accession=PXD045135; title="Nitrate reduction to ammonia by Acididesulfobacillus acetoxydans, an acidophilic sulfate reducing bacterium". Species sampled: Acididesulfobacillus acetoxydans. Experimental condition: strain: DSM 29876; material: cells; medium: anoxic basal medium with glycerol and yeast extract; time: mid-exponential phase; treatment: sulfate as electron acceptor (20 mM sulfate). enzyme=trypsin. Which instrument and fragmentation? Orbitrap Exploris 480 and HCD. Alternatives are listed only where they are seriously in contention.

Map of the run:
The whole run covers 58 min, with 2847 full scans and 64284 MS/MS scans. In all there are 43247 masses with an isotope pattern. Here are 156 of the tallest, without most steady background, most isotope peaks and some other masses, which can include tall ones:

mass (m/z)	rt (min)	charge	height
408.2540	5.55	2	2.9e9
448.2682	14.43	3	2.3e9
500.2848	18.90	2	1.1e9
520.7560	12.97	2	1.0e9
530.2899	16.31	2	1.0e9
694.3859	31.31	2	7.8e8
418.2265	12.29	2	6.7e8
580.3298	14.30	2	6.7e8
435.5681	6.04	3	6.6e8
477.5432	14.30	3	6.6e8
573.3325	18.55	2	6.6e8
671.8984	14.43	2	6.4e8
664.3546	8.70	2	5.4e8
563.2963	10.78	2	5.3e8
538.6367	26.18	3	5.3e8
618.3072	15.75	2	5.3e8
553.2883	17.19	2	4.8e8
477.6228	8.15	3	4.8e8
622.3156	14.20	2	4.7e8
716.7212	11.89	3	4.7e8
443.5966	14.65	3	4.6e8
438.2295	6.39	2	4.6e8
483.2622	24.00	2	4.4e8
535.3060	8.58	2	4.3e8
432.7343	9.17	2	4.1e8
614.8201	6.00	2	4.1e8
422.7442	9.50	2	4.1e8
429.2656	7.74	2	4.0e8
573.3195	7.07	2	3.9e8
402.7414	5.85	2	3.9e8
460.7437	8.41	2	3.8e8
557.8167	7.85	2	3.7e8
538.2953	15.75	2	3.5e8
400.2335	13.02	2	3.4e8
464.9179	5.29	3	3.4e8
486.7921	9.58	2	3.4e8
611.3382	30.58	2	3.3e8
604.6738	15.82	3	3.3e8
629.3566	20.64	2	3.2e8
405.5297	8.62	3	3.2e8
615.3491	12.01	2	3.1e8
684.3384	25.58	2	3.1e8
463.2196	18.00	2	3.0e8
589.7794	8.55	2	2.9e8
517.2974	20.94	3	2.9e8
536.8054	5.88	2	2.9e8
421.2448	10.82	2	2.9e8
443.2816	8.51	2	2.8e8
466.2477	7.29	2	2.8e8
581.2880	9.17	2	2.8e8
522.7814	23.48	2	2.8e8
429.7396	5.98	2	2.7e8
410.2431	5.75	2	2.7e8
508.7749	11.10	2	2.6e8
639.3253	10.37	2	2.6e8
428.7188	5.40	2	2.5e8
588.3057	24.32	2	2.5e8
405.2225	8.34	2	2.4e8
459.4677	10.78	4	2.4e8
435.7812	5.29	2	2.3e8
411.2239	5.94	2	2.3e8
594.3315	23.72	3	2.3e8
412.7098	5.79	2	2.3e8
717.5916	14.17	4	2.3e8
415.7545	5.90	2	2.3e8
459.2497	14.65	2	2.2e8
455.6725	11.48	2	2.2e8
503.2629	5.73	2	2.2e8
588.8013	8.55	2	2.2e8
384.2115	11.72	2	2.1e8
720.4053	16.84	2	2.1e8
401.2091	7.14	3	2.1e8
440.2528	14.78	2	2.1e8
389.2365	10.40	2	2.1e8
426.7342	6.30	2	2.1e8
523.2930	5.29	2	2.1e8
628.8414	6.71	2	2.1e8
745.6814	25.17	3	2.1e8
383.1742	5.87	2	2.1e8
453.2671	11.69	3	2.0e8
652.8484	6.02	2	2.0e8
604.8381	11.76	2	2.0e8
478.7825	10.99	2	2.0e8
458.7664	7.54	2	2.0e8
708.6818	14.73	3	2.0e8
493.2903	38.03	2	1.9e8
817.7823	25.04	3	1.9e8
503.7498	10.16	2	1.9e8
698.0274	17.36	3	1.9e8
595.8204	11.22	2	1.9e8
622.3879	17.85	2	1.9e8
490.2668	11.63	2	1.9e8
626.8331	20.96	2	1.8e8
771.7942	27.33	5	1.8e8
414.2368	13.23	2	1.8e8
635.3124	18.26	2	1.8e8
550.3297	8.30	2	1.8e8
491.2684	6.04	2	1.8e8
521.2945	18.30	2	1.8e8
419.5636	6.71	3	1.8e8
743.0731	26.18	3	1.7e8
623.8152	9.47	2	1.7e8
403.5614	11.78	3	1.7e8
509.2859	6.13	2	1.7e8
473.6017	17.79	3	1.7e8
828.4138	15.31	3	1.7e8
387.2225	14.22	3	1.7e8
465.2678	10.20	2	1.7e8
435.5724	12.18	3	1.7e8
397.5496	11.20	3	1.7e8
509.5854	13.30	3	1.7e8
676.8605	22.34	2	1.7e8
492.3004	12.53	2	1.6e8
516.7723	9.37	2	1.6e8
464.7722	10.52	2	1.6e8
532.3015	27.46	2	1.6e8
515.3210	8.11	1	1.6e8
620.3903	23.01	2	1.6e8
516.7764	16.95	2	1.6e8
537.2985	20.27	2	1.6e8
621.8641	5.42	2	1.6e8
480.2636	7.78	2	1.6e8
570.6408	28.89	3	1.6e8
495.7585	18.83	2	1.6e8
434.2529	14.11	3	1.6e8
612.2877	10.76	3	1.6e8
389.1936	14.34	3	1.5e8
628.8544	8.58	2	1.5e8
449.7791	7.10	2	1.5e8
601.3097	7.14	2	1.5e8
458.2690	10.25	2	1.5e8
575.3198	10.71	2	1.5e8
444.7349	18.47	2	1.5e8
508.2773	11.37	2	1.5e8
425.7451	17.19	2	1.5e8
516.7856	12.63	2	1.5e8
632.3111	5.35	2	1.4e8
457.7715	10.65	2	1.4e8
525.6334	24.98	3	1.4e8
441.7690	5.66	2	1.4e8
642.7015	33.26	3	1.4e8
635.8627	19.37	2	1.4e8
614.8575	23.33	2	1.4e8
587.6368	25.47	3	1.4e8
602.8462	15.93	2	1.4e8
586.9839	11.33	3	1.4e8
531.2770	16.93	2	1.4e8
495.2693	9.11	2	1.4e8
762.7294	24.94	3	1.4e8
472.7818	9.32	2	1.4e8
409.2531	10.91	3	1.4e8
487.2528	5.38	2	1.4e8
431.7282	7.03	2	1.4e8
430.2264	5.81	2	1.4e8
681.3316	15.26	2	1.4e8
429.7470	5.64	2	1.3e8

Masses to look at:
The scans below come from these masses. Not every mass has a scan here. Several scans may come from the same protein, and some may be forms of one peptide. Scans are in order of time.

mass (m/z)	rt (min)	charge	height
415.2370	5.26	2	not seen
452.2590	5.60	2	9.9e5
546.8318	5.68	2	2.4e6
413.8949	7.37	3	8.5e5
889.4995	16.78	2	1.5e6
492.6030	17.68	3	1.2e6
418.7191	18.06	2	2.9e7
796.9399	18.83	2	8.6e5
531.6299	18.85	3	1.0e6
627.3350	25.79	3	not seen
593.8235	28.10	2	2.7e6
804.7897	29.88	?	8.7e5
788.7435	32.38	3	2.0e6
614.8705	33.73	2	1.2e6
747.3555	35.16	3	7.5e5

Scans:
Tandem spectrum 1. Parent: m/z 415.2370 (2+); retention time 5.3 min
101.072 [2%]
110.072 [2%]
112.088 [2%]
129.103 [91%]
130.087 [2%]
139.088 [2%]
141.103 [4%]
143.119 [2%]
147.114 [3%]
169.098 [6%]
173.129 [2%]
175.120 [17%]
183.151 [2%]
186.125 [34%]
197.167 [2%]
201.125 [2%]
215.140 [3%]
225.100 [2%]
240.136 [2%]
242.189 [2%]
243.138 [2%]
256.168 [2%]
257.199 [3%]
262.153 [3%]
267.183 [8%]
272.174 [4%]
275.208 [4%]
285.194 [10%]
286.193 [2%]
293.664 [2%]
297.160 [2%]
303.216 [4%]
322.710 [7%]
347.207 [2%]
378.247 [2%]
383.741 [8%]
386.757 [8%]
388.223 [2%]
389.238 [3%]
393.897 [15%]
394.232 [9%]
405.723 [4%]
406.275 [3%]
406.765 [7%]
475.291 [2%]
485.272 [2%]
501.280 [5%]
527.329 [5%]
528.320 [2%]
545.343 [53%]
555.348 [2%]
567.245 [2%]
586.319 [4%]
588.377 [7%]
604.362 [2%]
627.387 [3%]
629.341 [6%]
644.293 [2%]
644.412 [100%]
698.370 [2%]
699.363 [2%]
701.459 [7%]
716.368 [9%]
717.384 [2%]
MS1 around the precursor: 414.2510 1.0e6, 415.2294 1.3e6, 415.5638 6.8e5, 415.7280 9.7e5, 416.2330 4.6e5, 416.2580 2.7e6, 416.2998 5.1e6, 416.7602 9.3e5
Candidates:
* LSQTQPR (confidence 60%)
Annotated peaks: 175.12 [y1] | 716.37 [y6] | 629.34 [y5] | 501.28 [y4] | 272.17 [y2] | 173.13 [a2] | 201.13 [b2] | 698.37 [y6-H2O] | 112.09 [imm. R-NH3] | 101.07 [imm. Q]

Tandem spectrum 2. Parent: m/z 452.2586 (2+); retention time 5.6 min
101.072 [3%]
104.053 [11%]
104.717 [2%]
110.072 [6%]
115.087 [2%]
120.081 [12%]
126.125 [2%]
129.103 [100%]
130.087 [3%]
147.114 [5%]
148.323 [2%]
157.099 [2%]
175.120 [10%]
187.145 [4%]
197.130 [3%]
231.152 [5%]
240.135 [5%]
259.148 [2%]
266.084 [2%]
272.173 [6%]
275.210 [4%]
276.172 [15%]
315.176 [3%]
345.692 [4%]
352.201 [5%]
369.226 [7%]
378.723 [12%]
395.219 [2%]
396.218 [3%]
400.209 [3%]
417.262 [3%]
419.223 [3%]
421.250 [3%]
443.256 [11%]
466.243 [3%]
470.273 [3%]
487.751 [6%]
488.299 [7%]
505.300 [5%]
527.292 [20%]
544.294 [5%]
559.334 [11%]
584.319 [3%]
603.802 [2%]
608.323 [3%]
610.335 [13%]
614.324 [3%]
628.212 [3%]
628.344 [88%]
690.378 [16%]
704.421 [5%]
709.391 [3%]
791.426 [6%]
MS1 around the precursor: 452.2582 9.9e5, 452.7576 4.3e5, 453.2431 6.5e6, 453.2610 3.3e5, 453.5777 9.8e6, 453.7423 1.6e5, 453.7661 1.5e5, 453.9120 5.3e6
Candidates:
* FKTGTPPR (confidence 99%)
Annotated peaks: 628.34 [y6] | 527.29 [y5] | 276.17 [b2] | 610.34 [y6-H2O] | 120.08 [imm. F] | 378.72 [y7^2+] | 443.26 [precursor-H2O^2+] | 175.12 [y1] | 369.23 [y3] | 272.17 [y2] | 352.20 [y3-NH3] | 470.27 [y4] | 259.15 [b2-NH3]

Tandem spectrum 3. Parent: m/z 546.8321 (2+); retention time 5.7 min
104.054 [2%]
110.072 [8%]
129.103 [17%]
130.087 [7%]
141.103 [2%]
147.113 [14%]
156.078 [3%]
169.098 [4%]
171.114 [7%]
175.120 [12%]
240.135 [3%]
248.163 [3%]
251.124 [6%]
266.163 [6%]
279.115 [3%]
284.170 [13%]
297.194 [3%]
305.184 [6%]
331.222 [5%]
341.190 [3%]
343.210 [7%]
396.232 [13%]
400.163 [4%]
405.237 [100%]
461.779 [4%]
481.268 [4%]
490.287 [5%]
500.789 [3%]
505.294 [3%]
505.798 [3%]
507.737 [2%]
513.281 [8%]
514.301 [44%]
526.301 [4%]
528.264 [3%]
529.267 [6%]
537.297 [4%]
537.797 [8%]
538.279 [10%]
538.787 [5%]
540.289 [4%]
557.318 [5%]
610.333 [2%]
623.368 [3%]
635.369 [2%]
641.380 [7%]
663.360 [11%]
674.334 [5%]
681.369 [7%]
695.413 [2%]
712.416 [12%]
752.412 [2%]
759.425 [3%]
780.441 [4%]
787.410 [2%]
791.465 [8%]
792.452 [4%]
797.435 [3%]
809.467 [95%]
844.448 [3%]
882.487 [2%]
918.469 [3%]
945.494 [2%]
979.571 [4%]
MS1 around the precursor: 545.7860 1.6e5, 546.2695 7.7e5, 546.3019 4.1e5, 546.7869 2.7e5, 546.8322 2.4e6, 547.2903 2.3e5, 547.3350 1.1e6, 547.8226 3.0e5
Candidates:
* LGIPAKTQHK (confidence 99%)
Annotated peaks: 405.24 [y7^2+] | 809.47 [y7] | 129.10 [y1-H2O] | 147.11 [y1] | 396.23 [y7-H2O^2+] | 284.17 [y2] | 712.42 [y6] | 663.36 [internal PAKTQH] | 110.07 [imm. H] | 513.28 [y4] | 641.38 [y5] | 171.11 [b2] | 130.09 [y1-NH3] | 266.16 [y2-H2O] | 490.29 [y9^2+] | 169.10 [internal PA] | 526.30 [internal PAKTQ] | 461.78 [y8^2+] | 979.57 [y9] | 297.19 [internal PAK] | 623.37 [y5-H2O] | 141.10 [internal PA-CO]

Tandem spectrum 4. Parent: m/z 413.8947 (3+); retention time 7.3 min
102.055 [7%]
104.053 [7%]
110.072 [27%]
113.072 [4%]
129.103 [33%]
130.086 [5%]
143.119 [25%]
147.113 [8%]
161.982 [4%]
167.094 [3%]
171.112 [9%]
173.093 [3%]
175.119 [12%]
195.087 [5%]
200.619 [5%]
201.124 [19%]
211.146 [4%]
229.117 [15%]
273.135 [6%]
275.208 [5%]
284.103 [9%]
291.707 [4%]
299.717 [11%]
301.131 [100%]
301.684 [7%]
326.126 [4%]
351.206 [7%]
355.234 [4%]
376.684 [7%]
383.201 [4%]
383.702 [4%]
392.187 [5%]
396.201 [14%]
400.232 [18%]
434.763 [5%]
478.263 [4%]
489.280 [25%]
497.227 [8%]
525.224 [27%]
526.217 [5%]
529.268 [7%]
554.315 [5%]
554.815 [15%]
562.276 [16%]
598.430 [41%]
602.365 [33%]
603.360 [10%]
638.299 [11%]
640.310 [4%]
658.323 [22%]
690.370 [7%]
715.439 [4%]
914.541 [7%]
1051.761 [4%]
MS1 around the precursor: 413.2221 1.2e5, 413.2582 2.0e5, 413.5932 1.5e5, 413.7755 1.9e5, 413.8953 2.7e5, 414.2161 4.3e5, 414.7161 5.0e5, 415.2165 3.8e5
Candidates:
* MGHAGAIIERGK (confidence 99%)
Annotated peaks: 602.37 [y5] | 129.10 [y1-H2O] | 110.07 [imm. H] | 525.22 [b6] | 489.28 [y4] | 554.82 [y11^2+] | 638.30 [b7] | 497.23 [a6] | 147.11 [y1] | 301.68 [y5^2+] | 914.54 [y9] | 104.05 [imm. M] | 102.06 [imm. E] | 351.21 [y10^3+] | 130.09 [y1-NH3] | 326.13 [b3] | 355.23 [internal GAII] | 715.44 [y6]

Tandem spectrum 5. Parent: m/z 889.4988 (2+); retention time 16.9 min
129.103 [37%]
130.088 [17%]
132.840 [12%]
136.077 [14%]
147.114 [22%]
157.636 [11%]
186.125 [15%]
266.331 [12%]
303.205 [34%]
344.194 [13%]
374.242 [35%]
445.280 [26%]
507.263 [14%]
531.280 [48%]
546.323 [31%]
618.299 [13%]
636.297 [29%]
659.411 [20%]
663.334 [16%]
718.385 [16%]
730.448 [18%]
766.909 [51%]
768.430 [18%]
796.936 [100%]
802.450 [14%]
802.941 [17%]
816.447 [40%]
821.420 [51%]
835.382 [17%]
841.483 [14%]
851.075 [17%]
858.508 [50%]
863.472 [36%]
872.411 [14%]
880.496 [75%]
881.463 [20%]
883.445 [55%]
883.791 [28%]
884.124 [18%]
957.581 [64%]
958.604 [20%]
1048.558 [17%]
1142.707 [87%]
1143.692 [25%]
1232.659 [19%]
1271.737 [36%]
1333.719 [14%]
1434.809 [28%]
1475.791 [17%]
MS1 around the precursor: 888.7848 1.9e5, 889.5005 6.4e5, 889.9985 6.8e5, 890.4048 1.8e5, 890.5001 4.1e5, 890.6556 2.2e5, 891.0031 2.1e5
Candidates:
* GKGTYEGKVQALTAAGVK (confidence 99%)
Annotated peaks: 796.94 [y16^2+] | 1142.71 [y12] | 880.50 [precursor-H2O^2+] | 957.58 [y10] | 766.91 [b16^2+] | 821.42 [b8] | 858.51 [y9] | 816.45 [b17^2+] | 129.10 [y1-H2O] | 1271.74 [y13] | 374.24 [y4] | 303.21 [y3] | 546.32 [y6] | 636.30 [b6] | 1434.81 [y14] | 445.28 [y5] | 147.11 [y1] | 659.41 [y7] | 1232.66 [b12] | 768.43 [y15^2+] | 730.45 [y8] | 1475.79 [b15] | 1048.56 [b10] | 130.09 [y1-NH3] | 186.13 [b2] | 1333.72 [b13] | 507.26 [b5] | 841.48 [y9-NH3] | 136.08 [imm. Y] | 344.19 [b4] | 618.30 [b6-H2O]

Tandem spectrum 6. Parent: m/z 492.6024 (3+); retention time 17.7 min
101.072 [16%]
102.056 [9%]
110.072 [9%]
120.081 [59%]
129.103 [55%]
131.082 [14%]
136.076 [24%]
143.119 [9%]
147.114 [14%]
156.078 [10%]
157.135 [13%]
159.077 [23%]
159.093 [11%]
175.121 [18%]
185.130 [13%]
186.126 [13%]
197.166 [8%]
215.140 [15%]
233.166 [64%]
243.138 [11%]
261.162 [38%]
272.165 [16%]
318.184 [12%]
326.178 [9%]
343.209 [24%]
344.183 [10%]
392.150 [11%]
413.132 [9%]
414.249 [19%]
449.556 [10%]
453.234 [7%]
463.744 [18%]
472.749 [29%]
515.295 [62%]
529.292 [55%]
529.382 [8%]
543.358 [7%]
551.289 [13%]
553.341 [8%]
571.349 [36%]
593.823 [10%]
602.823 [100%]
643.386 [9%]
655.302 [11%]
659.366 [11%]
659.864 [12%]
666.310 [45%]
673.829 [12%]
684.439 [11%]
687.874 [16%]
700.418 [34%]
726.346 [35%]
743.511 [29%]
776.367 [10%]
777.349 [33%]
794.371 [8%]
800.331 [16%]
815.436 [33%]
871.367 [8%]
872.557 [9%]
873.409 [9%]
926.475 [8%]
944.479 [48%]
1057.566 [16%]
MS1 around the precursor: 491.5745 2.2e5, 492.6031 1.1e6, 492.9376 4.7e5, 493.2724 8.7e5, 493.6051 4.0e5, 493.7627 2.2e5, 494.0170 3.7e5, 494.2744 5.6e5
Candidates:
* TGIFLEDGKTAPAR (confidence 99%)
Annotated peaks: 602.82 [y11^2+] | 233.17 [internal IF-CO] | 515.30 [y5] | 120.08 [imm. F] | 529.29 [y10^2+] | 944.48 [y9] | 261.16 [internal IF] | 700.42 [y7] | 815.44 [y8] | 472.75 [y9^2+] | 343.21 [y3] | 159.08 [b2] | 414.25 [y4] | 463.74 [y9-H2O^2+] | 175.12 [y1] | 687.87 [y13^2+] | 272.17 [b3] | 1057.57 [y10] | 215.14 [internal LE-CO] | 131.08 [a2] | 186.13 [internal GK] | 318.18 [internal GIF] | 659.86 [y12^2+ 13C] | 659.37 [y12^2+] | 243.14 [internal LE] | 593.82 [y11-H2O^2+] | 643.39 [y6] | 326.18 [y3-NH3] | 102.06 [imm. E] | 926.48 [y9-H2O]

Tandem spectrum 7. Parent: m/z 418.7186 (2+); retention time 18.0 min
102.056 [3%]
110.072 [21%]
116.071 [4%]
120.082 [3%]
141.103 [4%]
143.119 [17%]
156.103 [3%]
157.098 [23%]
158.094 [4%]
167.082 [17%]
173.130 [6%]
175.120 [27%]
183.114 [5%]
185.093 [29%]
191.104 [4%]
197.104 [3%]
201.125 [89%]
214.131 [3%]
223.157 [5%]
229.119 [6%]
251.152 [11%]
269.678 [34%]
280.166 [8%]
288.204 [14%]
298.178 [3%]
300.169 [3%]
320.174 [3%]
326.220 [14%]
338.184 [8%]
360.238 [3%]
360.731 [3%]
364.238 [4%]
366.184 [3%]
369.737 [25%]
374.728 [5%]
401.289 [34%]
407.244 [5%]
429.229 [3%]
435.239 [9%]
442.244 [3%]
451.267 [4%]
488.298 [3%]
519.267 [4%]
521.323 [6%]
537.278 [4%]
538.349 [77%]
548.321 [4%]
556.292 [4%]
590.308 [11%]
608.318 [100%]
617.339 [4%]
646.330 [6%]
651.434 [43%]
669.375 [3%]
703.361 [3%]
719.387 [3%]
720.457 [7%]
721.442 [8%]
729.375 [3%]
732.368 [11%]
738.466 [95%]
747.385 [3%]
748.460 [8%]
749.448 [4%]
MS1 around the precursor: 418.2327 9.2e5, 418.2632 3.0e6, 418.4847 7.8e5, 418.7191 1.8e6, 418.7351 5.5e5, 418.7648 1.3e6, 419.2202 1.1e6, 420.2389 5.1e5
Candidates:
* DLGRFGTA (confidence 90%)
Annotated peaks: 608.32 [y6] | 201.13 [a2] | 590.31 [y6-H2O] | 646.33 [b6] | 229.12 [b2] | 191.10 [y2] | 442.24 [b4] | 747.39 [b7] | 719.39 [a7] | 729.38 [b7-H2O] | 120.08 [imm. F]

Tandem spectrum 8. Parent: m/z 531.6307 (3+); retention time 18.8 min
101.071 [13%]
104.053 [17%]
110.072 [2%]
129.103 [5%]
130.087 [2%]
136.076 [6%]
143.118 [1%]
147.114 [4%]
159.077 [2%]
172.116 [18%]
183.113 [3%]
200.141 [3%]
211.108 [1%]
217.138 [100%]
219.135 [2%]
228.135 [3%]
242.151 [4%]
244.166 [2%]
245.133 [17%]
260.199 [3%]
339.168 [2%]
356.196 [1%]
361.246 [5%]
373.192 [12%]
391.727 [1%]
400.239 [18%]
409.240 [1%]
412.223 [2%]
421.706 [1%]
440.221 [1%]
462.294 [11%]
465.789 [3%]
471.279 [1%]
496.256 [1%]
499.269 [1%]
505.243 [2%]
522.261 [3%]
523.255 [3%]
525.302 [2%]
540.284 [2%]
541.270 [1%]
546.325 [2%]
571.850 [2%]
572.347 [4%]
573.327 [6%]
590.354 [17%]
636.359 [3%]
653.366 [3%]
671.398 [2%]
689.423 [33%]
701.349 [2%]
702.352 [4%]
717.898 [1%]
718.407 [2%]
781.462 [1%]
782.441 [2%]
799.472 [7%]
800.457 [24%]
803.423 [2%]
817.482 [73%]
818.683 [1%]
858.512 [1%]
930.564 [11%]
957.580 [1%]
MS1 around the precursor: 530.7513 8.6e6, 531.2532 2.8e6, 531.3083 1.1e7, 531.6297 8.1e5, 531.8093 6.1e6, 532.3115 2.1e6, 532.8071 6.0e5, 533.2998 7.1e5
Relative to scan 5, this peptide measures about 185.11 Da lighter. The peaks in common include scan 5's y1, y6, y9 and y10. Shifted by that mass: scan 5's b4 to 159.08 (b2 here).
Candidates:
* GTYEGKVQALTAAGVK (confidence 90%)
Annotated peaks: 101.07 [imm. Q] | 136.08 [imm. Y] | 129.10 [y1-H2O] | 147.11 [y1] | 636.36 [y13^2+] | 571.85 [y12^2+] | 159.08 [b2] | 718.41 [y14^2+ 13C] | 546.33 [y6] | 130.09 [y1-NH3] | 717.90 [y14^2+] | 858.51 [y9] | 957.58 [y10]
Probable co-eluting peptide: MIQVQTTLK (2+), giving 245.13 [b2] | 260.20 [y2] | 361.25 [y3] | 373.19 [b3] | 462.29 [y4] | 590.35 [y5] | 689.42 [y6] | 817.48 [y7] | 930.56 [y8]

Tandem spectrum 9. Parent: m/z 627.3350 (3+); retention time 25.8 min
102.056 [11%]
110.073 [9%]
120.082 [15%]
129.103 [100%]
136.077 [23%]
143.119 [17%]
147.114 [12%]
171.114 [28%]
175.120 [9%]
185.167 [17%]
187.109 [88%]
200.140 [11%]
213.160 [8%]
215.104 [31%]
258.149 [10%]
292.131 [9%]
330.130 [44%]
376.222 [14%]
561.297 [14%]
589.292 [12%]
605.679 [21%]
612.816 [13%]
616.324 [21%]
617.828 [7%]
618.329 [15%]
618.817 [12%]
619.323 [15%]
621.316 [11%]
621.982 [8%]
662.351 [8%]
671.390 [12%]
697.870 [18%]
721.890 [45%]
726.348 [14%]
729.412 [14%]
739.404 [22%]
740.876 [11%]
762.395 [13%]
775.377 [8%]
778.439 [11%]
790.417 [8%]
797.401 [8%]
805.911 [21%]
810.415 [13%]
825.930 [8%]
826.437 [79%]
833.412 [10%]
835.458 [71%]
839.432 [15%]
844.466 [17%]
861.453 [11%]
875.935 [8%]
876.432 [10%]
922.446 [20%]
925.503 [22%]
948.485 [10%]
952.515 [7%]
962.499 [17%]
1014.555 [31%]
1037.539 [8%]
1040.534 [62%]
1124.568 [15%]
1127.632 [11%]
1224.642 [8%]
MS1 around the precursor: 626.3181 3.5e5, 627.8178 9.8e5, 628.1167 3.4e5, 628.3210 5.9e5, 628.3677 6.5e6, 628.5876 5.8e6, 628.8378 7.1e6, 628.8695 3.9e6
Candidates:
* VAVSEAVSNAIIHGYHGR (confidence 99%)
Annotated peaks: 171.11 [b2] | 136.08 [imm. Y] | 805.91 [y15^2+] | 697.87 [y13^2+] | 143.12 [a2] | 839.43 [y7] | 726.35 [y6] | 762.40 [y14^2+] | 612.82 [y11^2+] | 589.29 [y5] | 102.06 [imm. E] | 175.12 [y1] | 110.07 [imm. H] | 662.35 [y12^2+] | 1224.64 [y11] | 797.40 [y15-NH3^2+] | 952.52 [y8]

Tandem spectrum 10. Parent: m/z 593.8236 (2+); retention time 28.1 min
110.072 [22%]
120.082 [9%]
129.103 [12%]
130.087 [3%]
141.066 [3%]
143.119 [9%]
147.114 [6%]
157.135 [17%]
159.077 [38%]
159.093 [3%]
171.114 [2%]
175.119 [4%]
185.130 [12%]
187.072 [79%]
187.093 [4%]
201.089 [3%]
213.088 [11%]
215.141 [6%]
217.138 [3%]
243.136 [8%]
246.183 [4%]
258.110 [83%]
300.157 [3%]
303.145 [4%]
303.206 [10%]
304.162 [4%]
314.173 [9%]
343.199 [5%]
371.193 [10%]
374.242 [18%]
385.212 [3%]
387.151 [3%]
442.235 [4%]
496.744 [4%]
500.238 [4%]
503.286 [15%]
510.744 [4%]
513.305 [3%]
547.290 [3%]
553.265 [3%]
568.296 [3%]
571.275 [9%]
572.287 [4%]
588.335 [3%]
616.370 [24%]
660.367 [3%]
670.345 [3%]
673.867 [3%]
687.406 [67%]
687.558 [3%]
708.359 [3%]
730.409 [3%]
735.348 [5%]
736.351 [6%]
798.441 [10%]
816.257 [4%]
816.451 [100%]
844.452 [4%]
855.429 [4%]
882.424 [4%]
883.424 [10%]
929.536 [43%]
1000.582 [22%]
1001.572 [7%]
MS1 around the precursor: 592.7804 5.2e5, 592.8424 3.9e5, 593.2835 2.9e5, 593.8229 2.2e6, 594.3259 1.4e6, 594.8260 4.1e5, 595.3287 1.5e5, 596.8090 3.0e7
Candidates:
* DAALEALEAGVK (confidence 99%)
Annotated peaks: 816.45 [y8] | 258.11 [b3] | 187.07 [b2] | 687.41 [y7] | 929.54 [y9] | 159.08 [a2] | 616.37 [y6] | 1000.58 [y10] | 374.24 [y4] | 157.14 [internal AL-CO] | 503.29 [y5] | 185.13 [internal AL] | 129.10 [y1-H2O] | 798.44 [y8-H2O] | 303.21 [y3] | 371.19 [b4] | 314.17 [internal ALE] | 571.28 [b6] | 243.14 [internal LE] | 215.14 [internal LE-CO] | 147.11 [y1] | 343.20 [a4] | 500.24 [b5] | 246.18 [y2] | 385.21 [internal AALE] | 553.27 [b6-H2O] | 130.09 [y1-NH3] | 201.09 [internal EA]

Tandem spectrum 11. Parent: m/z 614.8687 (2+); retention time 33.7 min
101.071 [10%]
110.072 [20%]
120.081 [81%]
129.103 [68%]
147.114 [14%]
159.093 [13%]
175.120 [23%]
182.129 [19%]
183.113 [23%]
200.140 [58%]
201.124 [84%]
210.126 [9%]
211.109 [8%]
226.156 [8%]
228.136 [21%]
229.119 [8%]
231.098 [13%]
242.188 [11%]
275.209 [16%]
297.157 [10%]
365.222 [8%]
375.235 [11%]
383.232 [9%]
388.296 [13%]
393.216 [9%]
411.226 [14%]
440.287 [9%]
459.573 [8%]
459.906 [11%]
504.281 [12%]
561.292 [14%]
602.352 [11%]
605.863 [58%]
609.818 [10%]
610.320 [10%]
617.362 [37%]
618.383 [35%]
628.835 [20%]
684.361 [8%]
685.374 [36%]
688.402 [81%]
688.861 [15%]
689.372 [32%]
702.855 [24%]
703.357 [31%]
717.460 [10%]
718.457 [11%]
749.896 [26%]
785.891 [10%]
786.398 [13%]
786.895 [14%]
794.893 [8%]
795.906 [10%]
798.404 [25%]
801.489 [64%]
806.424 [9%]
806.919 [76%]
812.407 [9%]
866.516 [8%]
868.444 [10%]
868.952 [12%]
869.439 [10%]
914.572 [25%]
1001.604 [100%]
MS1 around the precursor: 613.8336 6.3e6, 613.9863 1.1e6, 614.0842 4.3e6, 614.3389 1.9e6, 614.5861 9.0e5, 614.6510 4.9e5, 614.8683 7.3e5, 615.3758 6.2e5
Candidates:
* QVSLLALESIR (confidence 99%)
Annotated peaks: 1001.60 [y9] | 688.40 [y6] | 801.49 [y7] | 200.14 [a2] | 605.86 [precursor-H2O^2+] | 617.36 [y5] | 914.57 [y8] | 175.12 [y1] | 228.14 [b2] | 411.23 [b4-NH3] | 504.28 [y4] | 375.24 [y3] | 101.07 [a1] | 297.16 [b3-H2O] | 210.13 [b2-H2O] | 211.11 [b2-NH3]
Probable co-eluting peptide: TPKLDELEHGPWPSFVTEIKK (4+), giving 147.11 [y1] | 275.21 [y2] | 388.30 [y3] | 440.29 [b4] | 618.38 [y5] | 684.36 [b6]

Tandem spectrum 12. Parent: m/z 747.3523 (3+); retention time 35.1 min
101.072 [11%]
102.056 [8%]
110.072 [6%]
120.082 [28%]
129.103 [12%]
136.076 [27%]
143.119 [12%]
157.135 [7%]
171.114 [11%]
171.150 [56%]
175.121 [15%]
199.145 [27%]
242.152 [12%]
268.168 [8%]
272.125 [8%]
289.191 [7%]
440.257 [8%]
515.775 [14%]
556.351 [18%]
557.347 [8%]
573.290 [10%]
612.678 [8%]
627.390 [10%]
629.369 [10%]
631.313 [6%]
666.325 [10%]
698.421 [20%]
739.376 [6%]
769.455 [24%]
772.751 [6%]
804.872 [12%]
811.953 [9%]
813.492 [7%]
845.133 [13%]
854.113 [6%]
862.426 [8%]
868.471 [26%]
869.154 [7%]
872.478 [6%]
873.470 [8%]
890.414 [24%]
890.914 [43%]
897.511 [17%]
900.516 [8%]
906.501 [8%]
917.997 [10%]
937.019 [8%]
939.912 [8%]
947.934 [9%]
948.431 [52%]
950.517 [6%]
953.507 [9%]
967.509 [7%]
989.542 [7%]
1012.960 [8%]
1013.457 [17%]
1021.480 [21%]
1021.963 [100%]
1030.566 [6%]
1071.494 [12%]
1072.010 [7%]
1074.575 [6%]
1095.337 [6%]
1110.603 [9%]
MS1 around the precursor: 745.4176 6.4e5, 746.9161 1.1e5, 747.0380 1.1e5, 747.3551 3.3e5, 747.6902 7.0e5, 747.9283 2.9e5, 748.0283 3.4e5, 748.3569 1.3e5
Candidates:
* VVFDGNNYADDWIAEAERR (confidence 90%)
Annotated peaks: 171.15 [a2] | 890.91 [y15^2+ 13C] | 120.08 [imm. F] | 199.15 [b2] | 136.08 [imm. Y] | 890.41 [y15^2+] | 1021.48 [y17^2+] | 1013.46 [y17-NH3^2+ 13C] | 175.12 [y1] | 515.78 [y8^2+] | 804.87 [y13^2+] | 666.33 [y11^2+] | 573.29 [y9^2+] | 947.93 [y16^2+] | 1012.96 [y17-NH3^2+] | 102.06 [imm. E] | 272.13 [internal AEA] | 1030.57 [y8]
Probable co-eluting peptide: VVADHTEKSLLLLSDNVAALQAAAPAVAAK (4+), giving 289.19 [y3] | 556.35 [y6] | 627.39 [y7] | 698.42 [y8]

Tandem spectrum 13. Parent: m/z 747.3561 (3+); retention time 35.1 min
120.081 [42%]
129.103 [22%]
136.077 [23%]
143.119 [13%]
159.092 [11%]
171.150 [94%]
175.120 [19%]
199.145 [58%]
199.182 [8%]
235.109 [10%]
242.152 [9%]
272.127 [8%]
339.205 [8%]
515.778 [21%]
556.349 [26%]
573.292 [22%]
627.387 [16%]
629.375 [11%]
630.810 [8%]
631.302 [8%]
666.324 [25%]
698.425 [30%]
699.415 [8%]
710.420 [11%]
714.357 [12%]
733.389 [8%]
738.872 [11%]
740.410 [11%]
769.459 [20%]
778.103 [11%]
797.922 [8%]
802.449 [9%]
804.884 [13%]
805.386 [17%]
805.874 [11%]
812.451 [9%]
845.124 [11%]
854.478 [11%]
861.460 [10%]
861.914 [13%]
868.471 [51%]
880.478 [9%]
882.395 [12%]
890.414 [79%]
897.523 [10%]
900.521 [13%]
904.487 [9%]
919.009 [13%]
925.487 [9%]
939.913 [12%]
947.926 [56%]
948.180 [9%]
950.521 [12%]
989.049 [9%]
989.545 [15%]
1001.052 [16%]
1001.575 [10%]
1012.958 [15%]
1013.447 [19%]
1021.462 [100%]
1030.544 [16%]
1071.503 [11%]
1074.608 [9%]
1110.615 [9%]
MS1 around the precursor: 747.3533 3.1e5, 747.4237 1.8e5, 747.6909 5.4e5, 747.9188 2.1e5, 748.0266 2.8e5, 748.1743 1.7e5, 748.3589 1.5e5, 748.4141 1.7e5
The same precursor as scan 12 and at about the same time. Recurring here: scan 12's y8, y8^2+, y9^2+, y11^2+, y13^2+, y15^2+, y16^2+ and y17^2+.
Candidates:
* VVFDGNNYADDWIAEAERR (confidence 99%)
Annotated peaks: 1021.46 [y17^2+] | 171.15 [a2] | 890.41 [y15^2+] | 199.15 [b2] | 947.93 [y16^2+] | 120.08 [imm. F] | 666.32 [y11^2+] | 136.08 [imm. Y] | 573.29 [y9^2+] | 515.78 [y8^2+] | 175.12 [y1] | 805.39 [y13^2+ 13C] | 1030.54 [y8] | 1012.96 [y17-NH3^2+] | 804.88 [y13^2+] | 714.36 [y6-NH3] | 159.09 [imm. W] | 235.11 [internal YA] | 630.81 [y10^2+] | 272.13 [internal AEA]
Probable co-eluting peptide: VVADHTEKSLLLLSDNVAALQAAAPAVAAK (4+), giving 556.35 [y6] | 627.39 [y7] | 698.43 [y8] | 769.46 [y9] | 897.52 [y10]

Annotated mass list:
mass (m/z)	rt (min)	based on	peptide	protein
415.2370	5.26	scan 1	LSQTQPR (uncertain)	mnmG, if the peptide is right
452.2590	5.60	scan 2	FKTGTPPR	mnmG
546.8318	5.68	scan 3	LGIPAKTQHK	Glutamate-ammonia ligase (A0A8S0WND1)
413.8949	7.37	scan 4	MGHAGAIIERGK	sucD
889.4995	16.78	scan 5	GKGTYEGKVQALTAAGVK	sucD
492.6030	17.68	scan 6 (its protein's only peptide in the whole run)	TGIFLEDGKTAPAR	Pseudouridine synthase (A0A8S0Y3G9) (rests on one peptide)
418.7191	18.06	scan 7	DLGRFGTA	Na+/solute symporter (A0A8S0Y034)
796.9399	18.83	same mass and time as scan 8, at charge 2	GTYEGKVQALTAAGVK	sucD
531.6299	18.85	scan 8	GTYEGKVQALTAAGVK	sucD
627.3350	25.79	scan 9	VAVSEAVSNAIIHGYHGR	spoIIAB
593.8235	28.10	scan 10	DAALEALEAGVK	sucD
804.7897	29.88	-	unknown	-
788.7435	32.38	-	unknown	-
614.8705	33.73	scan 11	QVSLLALESIR	Mosc domain protein (A0A8S0VWD2)
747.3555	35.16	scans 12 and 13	VVFDGNNYADDWIAEAERR	Glutamate-ammonia ligase (A0A8S0WND1)

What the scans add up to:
- Scans 3, 12 and 13: 2 peptides of Glutamate-ammonia ligase (DEACI_1898, A0A8S0WND1). These scans cover residues 256-265 and 505-523 of its 697 residues.
- Scans 4, 5, 8 and 10: 4 peptides of Succinate--CoA ligase [ADP-forming] subunit alpha (sucD, A0A8S0VX09). These scans cover residues 80-91 and 244-271 of its 309 residues.